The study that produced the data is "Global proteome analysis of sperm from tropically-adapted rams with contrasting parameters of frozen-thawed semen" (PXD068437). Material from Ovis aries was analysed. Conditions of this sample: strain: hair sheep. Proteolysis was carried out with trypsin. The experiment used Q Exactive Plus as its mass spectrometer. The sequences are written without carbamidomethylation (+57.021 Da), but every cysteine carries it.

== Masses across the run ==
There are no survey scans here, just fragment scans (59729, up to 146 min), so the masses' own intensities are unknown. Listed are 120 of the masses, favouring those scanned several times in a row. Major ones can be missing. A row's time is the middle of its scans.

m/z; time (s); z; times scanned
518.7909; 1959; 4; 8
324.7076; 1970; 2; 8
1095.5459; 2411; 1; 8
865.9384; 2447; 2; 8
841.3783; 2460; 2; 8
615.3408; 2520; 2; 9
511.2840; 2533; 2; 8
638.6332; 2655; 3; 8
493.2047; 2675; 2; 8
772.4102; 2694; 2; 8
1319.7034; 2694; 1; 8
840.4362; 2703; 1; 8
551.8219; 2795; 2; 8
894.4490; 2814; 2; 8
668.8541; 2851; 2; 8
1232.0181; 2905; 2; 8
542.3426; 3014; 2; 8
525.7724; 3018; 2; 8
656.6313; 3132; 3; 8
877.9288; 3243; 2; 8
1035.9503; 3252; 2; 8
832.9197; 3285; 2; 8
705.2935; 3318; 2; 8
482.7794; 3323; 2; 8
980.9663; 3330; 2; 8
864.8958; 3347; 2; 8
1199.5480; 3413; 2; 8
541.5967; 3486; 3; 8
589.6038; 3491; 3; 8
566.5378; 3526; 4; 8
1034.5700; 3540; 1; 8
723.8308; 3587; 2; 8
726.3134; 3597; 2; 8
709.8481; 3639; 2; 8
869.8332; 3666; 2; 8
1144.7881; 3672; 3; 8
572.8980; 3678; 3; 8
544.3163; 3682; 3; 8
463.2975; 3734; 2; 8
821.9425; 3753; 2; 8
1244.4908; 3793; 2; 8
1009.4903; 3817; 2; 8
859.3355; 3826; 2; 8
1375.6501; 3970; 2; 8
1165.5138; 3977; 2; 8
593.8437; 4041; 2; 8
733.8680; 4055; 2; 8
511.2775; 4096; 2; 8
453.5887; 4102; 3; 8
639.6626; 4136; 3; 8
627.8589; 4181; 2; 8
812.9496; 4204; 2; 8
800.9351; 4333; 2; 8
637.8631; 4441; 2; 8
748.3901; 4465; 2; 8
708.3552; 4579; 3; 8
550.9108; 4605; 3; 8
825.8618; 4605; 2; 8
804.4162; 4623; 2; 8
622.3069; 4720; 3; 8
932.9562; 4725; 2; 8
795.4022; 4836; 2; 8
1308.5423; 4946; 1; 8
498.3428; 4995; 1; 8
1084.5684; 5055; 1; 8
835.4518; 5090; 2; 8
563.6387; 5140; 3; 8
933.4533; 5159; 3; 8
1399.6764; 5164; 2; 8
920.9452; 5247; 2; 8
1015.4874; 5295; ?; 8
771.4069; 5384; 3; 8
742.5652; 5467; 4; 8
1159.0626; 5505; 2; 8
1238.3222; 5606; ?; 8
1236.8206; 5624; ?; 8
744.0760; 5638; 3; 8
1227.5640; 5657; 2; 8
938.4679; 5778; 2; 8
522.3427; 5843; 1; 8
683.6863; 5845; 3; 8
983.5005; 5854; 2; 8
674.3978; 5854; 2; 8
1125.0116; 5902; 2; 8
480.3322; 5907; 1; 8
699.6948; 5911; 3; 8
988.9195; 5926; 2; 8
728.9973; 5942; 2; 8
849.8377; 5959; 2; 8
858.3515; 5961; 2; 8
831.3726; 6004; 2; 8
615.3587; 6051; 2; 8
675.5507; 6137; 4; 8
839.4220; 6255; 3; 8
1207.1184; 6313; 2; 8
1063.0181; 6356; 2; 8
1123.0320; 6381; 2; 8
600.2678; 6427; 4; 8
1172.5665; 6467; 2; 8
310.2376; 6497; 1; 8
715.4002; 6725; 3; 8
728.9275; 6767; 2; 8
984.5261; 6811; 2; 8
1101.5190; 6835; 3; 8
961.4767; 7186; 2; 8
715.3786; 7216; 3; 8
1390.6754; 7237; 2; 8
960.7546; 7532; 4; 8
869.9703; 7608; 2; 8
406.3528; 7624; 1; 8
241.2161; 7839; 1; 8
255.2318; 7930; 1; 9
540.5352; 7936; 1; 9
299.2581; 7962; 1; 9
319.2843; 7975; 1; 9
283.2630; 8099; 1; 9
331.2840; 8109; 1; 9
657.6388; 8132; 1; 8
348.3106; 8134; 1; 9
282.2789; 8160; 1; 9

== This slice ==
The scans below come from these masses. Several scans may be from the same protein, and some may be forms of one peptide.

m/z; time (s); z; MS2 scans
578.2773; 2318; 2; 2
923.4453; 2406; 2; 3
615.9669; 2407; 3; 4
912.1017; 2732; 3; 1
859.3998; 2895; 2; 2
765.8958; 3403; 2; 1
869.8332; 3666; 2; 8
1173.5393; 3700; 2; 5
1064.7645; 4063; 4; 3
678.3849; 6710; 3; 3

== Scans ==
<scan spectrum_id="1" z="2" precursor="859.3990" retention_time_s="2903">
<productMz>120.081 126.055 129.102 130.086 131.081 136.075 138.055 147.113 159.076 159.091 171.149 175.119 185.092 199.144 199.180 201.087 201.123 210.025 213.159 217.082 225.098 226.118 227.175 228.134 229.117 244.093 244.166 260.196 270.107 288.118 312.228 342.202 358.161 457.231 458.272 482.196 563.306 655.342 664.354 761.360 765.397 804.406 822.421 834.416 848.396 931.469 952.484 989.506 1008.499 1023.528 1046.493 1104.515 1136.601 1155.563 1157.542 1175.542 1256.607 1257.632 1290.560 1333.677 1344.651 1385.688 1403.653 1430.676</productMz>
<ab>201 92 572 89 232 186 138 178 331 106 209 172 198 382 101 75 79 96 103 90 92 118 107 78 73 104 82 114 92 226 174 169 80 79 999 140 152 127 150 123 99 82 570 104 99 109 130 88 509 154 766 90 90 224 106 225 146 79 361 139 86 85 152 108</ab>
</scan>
Fragment assignments:
ion	m/z
imm(F)	120.08
y1-H2O+	129.10
y1-NH3+	130.09
a2+	131.08
y1+	147.11
b2+	159.08
imm(W)	159.09
y2+	260.20
b3-H2O+	270.11
b3+	288.12
y5+	563.31
y6+	664.35
y7+	765.40
y8-H2O+	804.41
y8+	822.42
y9+	1008.50
y10+	1155.56
y11+	1256.61
y13+	1430.68
Proposed peptides:
  SAESSTFWGTTSSELK, very high
From: Uncharacterized protein (EQTN, A0AC11DXL5)

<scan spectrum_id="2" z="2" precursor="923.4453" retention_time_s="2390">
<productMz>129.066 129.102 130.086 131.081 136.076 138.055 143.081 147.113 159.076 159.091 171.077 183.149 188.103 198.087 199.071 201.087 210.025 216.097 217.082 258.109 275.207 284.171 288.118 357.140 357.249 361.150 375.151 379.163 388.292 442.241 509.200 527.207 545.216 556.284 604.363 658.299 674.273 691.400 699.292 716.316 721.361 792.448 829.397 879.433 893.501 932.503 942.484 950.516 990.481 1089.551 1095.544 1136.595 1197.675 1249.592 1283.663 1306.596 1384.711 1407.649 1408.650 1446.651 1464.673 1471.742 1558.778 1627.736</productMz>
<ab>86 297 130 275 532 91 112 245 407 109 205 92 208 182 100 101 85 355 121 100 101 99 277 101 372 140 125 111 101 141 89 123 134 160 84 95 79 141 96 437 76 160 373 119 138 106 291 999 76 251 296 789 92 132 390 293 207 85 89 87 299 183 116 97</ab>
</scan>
Compared with scan 1, this peptide measures about 128.09 Da heavier. The peaks in common include scan 1's b2+, b3+ and y1+. Shifted by that mass: scan 1's y2+ to 388.29 (y3+ here), y5+ to 691.40 (y6+ here), y6+ to 792.45 (y7+ here), y7+ to 893.50 (y8+ here), y8+ to 950.52 (y9+ here).
Fragment assignments:
ion	m/z
y1-H2O+	129.10
y1-NH3+	130.09
a2+	131.08
y1+	147.11
b2+	159.08
imm(W)	159.09
internal-ES-H2O	199.07
internal-AE	201.09
internal-ES	217.08
y2+	275.21
b3+	288.12
b4-H2O+	357.14
b4+	375.15
y3+	388.29
b6-H2O+	545.22
y5+	604.36
y6+	691.40
y7+	792.45
y8+	893.50
y9-H2O+	932.50
y9+	950.52
y10+	1136.60
y11+	1283.66
y12+	1384.71
y13+	1471.74
y14+	1558.78
Proposed peptides:
  SAESSTFWGTTSSELKK, very high
From: Uncharacterized protein (EQTN, A0AC11DXL5)
Likely also present: NTYGTGCFLLCNTGHK/2 at m/z 921.92, with b2+ 216.10, y2+ 284.17, b3+ 379.16, y4+ 442.24, y5+ 556.28, y6+ 716.32, y7+ 829.40, y8+ 942.48, y9+ 1089.55, y11+ 1306.60, y12+ 1407.65, y13+ 1464.67, y14+ 1627.74

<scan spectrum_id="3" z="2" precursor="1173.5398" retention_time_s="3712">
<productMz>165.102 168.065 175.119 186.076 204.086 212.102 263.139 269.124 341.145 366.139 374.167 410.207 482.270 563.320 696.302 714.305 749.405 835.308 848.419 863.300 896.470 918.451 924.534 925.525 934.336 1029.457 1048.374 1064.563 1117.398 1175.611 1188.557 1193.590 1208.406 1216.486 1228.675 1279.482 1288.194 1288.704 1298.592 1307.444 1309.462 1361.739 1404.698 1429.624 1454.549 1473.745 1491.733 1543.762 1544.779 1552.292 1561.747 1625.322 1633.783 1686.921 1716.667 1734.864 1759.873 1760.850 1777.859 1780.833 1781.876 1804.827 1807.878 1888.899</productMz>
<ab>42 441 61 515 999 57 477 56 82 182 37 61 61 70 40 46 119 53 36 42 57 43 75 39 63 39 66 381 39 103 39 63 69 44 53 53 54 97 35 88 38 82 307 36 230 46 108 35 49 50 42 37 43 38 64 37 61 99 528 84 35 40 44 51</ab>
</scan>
Fragment assignments:
ion	m/z
ox HexNAc-2H2O	168.07
ox HexNAc-H2O	186.08
ox HexNAc	204.09
internal-PN	212.10
b3-H2O+	269.12
internal-PNE	341.15
ox HexHexNAc	366.14
b4+	374.17
y5+	563.32
b7-H2O+	696.30
b7+	714.31
y6+	749.41
y7+	896.47
b10+	1029.46
y9+	1064.56
y10+	1193.59
b12-H2O+	1298.59
y12+	1404.70
b13-H2O+	1429.62
y13+	1491.73
Y0+	1777.86
Proposed peptides:
  GTQSPNEPAFWTMLAK plus O-linked sugar of composition HexNAc2Hex1 (+568.212 Da), site not determined, high
From: Uncharacterized protein (EQTN, A0AC11DXL5)

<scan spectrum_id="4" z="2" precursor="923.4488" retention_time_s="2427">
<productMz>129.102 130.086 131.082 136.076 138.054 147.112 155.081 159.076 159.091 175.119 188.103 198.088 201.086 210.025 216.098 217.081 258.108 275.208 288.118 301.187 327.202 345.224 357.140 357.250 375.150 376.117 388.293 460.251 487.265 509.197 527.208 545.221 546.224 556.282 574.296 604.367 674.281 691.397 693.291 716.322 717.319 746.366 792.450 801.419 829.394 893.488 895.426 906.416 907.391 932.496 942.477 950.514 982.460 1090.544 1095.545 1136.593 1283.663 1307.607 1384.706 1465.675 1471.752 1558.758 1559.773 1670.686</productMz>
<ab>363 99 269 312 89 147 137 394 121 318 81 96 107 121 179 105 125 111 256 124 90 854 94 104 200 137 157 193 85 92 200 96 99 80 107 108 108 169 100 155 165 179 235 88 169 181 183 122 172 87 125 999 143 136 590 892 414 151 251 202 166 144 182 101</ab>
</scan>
The same precursor as scan 2. Recurring here: that scan's y6+, y7+, y8+, y9+, y10+, y11+, y12+ and y13+.
Fragment assignments:
ion	m/z
y1-H2O+	129.10
y1-NH3+	130.09
a2+	131.08
y1+	147.11
b2+	159.08
imm(W)	159.09
internal-AE	201.09
internal-ES	217.08
y2+	275.21
b3+	288.12
b4-H2O+	357.14
b4+	375.15
y3+	388.29
b6-H2O+	545.22
y5+	604.37
y6+	691.40
y7+	792.45
y8+	893.49
y9-H2O+	932.50
y9+	950.51
y10+	1136.59
y11+	1283.66
y12+	1384.71
y13+	1471.75
Proposed peptides:
  SAESSTFWGTTSSELKK, very high
From: Uncharacterized protein (EQTN, A0AC11DXL5)

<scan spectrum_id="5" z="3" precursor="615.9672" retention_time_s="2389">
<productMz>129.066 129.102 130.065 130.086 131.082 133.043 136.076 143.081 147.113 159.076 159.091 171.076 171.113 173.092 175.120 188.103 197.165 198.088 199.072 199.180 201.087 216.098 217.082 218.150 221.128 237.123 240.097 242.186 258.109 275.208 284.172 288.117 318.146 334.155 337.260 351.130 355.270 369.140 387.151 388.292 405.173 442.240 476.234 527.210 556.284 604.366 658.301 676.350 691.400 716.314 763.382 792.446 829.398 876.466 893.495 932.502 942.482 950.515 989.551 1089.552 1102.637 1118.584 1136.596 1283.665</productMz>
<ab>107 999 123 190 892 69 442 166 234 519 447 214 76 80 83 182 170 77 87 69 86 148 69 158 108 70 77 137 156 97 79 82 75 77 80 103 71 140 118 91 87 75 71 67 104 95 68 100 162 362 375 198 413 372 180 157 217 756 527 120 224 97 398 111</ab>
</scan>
Same neutral mass as scan 4, at another charge. Shared peaks include scan 4's y3+, y5+, y6+, y7+, y8+, y9+, y10+ and y11+.
Fragment assignments:
ion	m/z
y1-H2O+	129.10
y1-NH3+	130.09
a2+	131.08
y1+	147.11
b2+	159.08
imm(W)	159.09
internal-AE-CO	173.09
internal-ES-H2O	199.07
internal-AE	201.09
internal-ES	217.08
y2+	275.21
b3+	288.12
internal-FW	334.16
y3+	388.29
y5+	604.37
y6+	691.40
y7+	792.45
y8-NH3+	876.47
y8+	893.50
y9-H2O+	932.50
y9+	950.52
y10-H2O+	1118.58
y10+	1136.60
y11+	1283.67
Proposed peptides:
  SAESSTFWGTTSSELKK, very high
From: Uncharacterized protein (EQTN, A0AC11DXL5)
Likely also present: KLLLSSLEEAK/2 at m/z 615.87, with y2+ 218.15, b2+ 242.19, b3+ 355.27, y4+ 476.23, y6+ 676.35, y7+ 763.38, y9+ 989.55, y10+ 1102.64

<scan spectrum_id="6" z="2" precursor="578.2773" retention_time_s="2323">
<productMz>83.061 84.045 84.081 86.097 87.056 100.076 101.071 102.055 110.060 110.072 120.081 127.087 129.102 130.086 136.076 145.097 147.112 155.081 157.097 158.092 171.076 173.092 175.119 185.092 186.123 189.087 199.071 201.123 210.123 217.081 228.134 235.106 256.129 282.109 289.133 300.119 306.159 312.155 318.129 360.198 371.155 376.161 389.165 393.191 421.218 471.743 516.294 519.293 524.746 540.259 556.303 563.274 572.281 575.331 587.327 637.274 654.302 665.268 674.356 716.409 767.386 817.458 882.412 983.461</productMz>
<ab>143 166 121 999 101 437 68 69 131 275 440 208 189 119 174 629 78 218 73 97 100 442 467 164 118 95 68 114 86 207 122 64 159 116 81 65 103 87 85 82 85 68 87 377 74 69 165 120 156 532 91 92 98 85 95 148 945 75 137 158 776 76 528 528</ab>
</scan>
Fragment assignments:
ion	m/z
imm(L/I)	86.10
imm(N)	87.06
imm(F)	120.08
a2+	145.10
b2-H2O+	155.08
y1-NH3+	158.09
b2+	173.09
y1+	175.12
internal-TD-CO	189.09
internal-TD-H2O	199.07
internal-TD	217.08
internal-LN	228.13
internal-FS	235.11
b3-H2O+	256.13
y2-NH3+	289.13
internal-TTD-H2O	300.12
y2+	306.16
internal-TTD	318.13
b4-H2O+	371.16
y3-NH3+	376.16
b4+	389.17
y3+	393.19
y4+	540.26
y5-NH3+	637.27
y5+	654.30
y6+	767.39
y7+	882.41
y8+	983.46
Proposed peptides:
  ATTDLNFSMR, very high
From: Uncharacterized protein (EQTN, A0AC11DXL5)

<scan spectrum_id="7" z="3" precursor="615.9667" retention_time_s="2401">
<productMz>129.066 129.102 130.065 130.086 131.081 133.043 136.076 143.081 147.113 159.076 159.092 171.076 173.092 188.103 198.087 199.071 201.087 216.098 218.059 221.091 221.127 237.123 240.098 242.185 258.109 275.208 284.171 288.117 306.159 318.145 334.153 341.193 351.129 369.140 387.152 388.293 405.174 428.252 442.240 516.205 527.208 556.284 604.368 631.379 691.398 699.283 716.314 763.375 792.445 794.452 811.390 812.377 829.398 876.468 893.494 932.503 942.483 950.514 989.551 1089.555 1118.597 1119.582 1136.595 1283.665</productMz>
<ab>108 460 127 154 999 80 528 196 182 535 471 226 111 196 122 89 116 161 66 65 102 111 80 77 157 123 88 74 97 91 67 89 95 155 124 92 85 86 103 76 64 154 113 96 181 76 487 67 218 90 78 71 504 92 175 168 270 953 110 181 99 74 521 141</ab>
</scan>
Same precursor as scan 5 and at about the same time. Recurring here: that scan's y3+, y5+, y6+, y7+, y8+, y9+, y10+ and y11+.
Fragment assignments:
ion	m/z
y1-H2O+	129.10
y1-NH3+	130.09
a2+	131.08
y1+	147.11
b2+	159.08
imm(W)	159.09
internal-AE-CO	173.09
internal-AE	201.09
internal-LK	242.19
y2+	275.21
b3+	288.12
internal-FW-CO	306.16
internal-FW	334.15
y3+	388.29
y5+	604.37
y6+	691.40
y7+	792.45
y8-NH3+	876.47
y8+	893.49
y9-H2O+	932.50
y9+	950.51
y10+	1136.60
y11+	1283.67
Proposed peptides:
  SAESSTFWGTTSSELKK, very high
From: Uncharacterized protein (EQTN, A0AC11DXL5)

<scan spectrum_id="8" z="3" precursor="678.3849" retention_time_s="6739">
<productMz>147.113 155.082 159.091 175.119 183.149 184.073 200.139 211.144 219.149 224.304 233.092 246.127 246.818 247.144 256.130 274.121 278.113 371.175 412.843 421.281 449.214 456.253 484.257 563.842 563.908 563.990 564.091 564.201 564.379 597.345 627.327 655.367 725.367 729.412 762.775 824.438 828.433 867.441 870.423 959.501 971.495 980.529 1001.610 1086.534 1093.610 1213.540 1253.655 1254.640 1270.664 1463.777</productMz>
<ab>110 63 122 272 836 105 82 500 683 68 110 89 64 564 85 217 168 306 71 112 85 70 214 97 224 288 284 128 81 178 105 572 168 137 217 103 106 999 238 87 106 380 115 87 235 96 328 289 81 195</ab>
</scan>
Fragment assignments:
ion	m/z
y1+	175.12
a2+	219.15
b2+	247.14
internal-PIC	371.18
internal-LPLP	421.28
internal-PDHV	449.21
internal-LPIC	484.26
internal-PICII	597.35
y10++	627.33
y5+	655.37
y7+	867.44
y8+	980.53
y9+	1093.61
y10+	1253.66
y12+	1463.78
Proposed peptides:
  FVLPLPICIIPDHVFPR, very high
From: Ankyrin repeat and EF-hand domain containing 1 (ANKEF1, A0AC11CLP3)

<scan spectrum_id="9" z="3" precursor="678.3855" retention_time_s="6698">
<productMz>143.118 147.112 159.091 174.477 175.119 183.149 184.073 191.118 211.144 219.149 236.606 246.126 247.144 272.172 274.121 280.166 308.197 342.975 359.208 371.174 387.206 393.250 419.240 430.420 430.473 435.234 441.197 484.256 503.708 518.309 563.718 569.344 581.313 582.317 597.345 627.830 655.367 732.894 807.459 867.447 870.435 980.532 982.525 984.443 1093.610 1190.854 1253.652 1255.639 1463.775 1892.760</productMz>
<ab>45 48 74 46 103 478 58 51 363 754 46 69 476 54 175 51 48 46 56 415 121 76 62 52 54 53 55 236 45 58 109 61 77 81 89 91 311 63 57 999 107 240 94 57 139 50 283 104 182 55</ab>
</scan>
The same precursor as scan 8. Recurring here: scan 8's b2+, y1+, y5+, y7+, y8+, y9+, y10+ and y12+.
Fragment assignments:
ion	m/z
y1+	175.12
internal-LP-CO	183.15
internal-LP	211.14
a2+	219.15
internal-IC-CO	246.13
b2+	247.14
y2+	272.17
internal-IC	274.12
internal-PLP	308.20
internal-PIC	371.17
internal-ICI	387.21
y3+	419.24
internal-LPIC	484.26
y4+	518.31
internal-PLPIC	581.31
internal-PICII	597.35
y5+	655.37
y7+	867.45
y8+	980.53
y9+	1093.61
y10+	1253.65
y12+	1463.78
Proposed peptides:
  FVLPLPICIIPDHVFPR, very high
From: Ankyrin repeat and EF-hand domain containing 1 (ANKEF1, A0AC11CLP3)

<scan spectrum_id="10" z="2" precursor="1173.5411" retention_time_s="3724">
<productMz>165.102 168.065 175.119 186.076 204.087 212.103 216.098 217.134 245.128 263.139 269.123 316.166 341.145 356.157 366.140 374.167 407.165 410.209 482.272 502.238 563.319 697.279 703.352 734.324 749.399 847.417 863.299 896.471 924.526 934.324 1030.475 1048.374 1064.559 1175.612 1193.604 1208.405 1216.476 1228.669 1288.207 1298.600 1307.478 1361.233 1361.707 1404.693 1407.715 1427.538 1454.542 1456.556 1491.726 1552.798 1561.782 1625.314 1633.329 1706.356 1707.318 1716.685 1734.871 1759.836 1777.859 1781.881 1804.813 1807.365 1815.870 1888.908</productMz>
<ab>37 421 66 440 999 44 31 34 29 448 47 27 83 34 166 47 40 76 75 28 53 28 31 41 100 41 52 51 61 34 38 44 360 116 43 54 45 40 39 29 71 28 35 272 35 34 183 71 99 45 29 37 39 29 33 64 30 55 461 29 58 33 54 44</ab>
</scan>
Fragment assignments:
ion	m/z
ox HexNAc-2H2O	168.07
ox HexNAc-H2O	186.08
ox HexNAc	204.09
internal-PN	212.10
internal-QS	216.10
b3-H2O+	269.12
internal-PAF	316.17
internal-PNE	341.15
b4-H2O+	356.16
ox HexHexNAc	366.14
b4+	374.17
y5+	563.32
b7-NH3+	697.28
y6+	749.40
y7+	896.47
y9+	1064.56
y10+	1193.60
y12+	1404.69
y13+	1491.73
Y0+	1777.86
Proposed peptides:
  GTQSPNEPAFWTMLAK with O-linked sugar of composition HexNAc2Hex1 (+568.212 Da) (unlocalised), high
From: Uncharacterized protein (EQTN, A0AC11DXL5)

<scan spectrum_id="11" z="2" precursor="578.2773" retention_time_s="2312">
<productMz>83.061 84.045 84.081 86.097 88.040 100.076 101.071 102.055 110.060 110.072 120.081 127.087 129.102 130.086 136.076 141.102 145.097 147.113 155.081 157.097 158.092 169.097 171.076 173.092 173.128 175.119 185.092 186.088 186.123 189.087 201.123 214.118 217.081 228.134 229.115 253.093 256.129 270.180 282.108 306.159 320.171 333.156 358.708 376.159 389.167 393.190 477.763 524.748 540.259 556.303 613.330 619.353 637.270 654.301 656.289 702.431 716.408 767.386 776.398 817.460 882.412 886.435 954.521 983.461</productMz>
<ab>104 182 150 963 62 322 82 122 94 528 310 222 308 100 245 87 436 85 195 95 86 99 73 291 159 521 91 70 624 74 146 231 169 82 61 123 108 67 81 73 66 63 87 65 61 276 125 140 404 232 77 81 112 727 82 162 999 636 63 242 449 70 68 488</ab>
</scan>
Same precursor as scan 6 and at about the same time. Recurring here: that scan's y1+, y2+, y3+, y4+, y5+, y6+, y7+ and y8+.
Fragment assignments:
ion	m/z
imm(L/I)	86.10
imm(D)	88.04
imm(F)	120.08
a2+	145.10
b2-H2O+	155.08
y1-NH3+	158.09
b2+	173.09
y1+	175.12
internal-TD-CO	189.09
internal-TD	217.08
internal-LN	228.13
b3-H2O+	256.13
y2+	306.16
b4+	389.17
y3+	393.19
y4+	540.26
y5-NH3+	637.27
y5+	654.30
y6+	767.39
y7+	882.41
y8+	983.46
Proposed peptides:
  ATTDLNFSMR, very high
From: Uncharacterized protein (EQTN, A0AC11DXL5)

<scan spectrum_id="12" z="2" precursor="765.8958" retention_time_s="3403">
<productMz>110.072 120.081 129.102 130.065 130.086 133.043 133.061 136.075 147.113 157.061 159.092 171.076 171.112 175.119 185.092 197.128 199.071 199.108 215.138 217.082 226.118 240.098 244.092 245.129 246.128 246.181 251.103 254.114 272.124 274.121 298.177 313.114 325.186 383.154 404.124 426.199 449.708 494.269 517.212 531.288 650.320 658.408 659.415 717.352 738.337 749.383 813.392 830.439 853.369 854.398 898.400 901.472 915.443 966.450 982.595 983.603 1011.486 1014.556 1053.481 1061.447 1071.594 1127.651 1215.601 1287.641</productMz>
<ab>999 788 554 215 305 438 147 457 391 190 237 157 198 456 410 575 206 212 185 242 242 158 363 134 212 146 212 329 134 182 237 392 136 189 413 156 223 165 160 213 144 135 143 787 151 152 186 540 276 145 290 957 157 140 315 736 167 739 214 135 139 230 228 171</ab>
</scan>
Fragment assignments: no assignments
Proposed peptides: no confident match

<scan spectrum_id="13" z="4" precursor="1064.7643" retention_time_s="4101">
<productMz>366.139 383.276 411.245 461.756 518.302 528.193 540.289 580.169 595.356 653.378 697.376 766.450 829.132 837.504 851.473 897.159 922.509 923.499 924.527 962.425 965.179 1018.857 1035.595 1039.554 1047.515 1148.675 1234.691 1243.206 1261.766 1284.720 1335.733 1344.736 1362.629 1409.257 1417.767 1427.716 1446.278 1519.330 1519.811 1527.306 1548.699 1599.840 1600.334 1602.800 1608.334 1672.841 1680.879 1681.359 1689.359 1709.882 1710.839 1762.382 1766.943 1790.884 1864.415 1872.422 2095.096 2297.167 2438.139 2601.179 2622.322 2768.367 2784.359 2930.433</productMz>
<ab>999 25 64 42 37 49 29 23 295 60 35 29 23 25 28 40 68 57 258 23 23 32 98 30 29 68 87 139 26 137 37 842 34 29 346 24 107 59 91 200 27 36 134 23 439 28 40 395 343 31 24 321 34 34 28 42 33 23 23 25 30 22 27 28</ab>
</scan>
Fragment assignments: no assignments
Proposed peptides: unidentified

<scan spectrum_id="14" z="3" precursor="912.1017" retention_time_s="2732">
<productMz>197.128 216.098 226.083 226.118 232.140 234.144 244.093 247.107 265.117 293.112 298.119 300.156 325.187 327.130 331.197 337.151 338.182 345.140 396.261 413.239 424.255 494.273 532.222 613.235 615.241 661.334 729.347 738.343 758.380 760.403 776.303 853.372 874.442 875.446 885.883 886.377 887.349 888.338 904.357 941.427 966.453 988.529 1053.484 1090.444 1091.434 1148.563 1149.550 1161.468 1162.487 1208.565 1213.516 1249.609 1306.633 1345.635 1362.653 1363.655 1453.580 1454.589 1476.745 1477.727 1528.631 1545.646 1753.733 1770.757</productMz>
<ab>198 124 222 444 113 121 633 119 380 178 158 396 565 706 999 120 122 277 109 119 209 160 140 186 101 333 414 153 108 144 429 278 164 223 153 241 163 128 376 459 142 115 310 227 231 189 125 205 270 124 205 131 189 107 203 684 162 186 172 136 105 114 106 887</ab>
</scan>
Fragment assignments:
ion	m/z
b3+	300.16
b4+	413.24
y6+	729.35
y15++	885.88
y15++ isotope	886.38
y8+	941.43
y13+	1545.65
y15-NH3+	1753.73
y15+	1770.76
Proposed peptides:
  VAELQPQVVPQMEESQPDGHLCSR, high
From: Serine protease 8 (PRSS8, A0AC11D8G0)

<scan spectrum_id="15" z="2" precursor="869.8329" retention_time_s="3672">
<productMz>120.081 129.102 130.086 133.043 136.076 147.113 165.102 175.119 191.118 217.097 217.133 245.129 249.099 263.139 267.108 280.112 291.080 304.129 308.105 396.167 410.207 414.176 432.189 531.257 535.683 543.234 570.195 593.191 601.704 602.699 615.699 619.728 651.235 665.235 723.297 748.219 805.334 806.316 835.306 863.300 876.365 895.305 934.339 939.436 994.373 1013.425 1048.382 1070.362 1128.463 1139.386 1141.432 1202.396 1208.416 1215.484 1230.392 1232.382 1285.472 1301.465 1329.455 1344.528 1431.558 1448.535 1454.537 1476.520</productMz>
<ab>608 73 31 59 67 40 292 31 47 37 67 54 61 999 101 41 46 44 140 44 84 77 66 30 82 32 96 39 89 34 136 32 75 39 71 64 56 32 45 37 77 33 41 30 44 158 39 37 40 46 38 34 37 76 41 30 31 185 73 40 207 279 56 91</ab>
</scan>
Fragment assignments: no assignments
Proposed peptides: no reliable match

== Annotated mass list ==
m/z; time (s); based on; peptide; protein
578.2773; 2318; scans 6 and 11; ATTDLNFSMR; EQTN
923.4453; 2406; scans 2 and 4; SAESSTFWGTTSSELKK; EQTN
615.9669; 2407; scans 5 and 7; SAESSTFWGTTSSELKK; EQTN
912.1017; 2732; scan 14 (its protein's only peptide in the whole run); VAELQPQVVPQMEESQPDGHLCSR; PRSS8 (rests on one peptide)
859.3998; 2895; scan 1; SAESSTFWGTTSSELK; EQTN
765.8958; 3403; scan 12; unassigned; -
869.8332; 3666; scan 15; unassigned; -
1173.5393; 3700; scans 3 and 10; GTQSPNEPAFWTMLAK and O-linked sugar of composition HexNAc2Hex1 (+568.212 Da), position not fixed by the fragments; EQTN
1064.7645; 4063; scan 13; unassigned; -
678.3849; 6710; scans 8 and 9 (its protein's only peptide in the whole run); FVLPLPICIIPDHVFPR; ANKEF1 (rests on one peptide)

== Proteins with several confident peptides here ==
- Scans 1, 2, 3, 4, 5, 6, 7, 10 and 11: 4 peptides of Uncharacterized protein (EQTN, A0AC11DXL5). These scans cover residues 139-148, 171-186 and 294-310 of its 348 residues.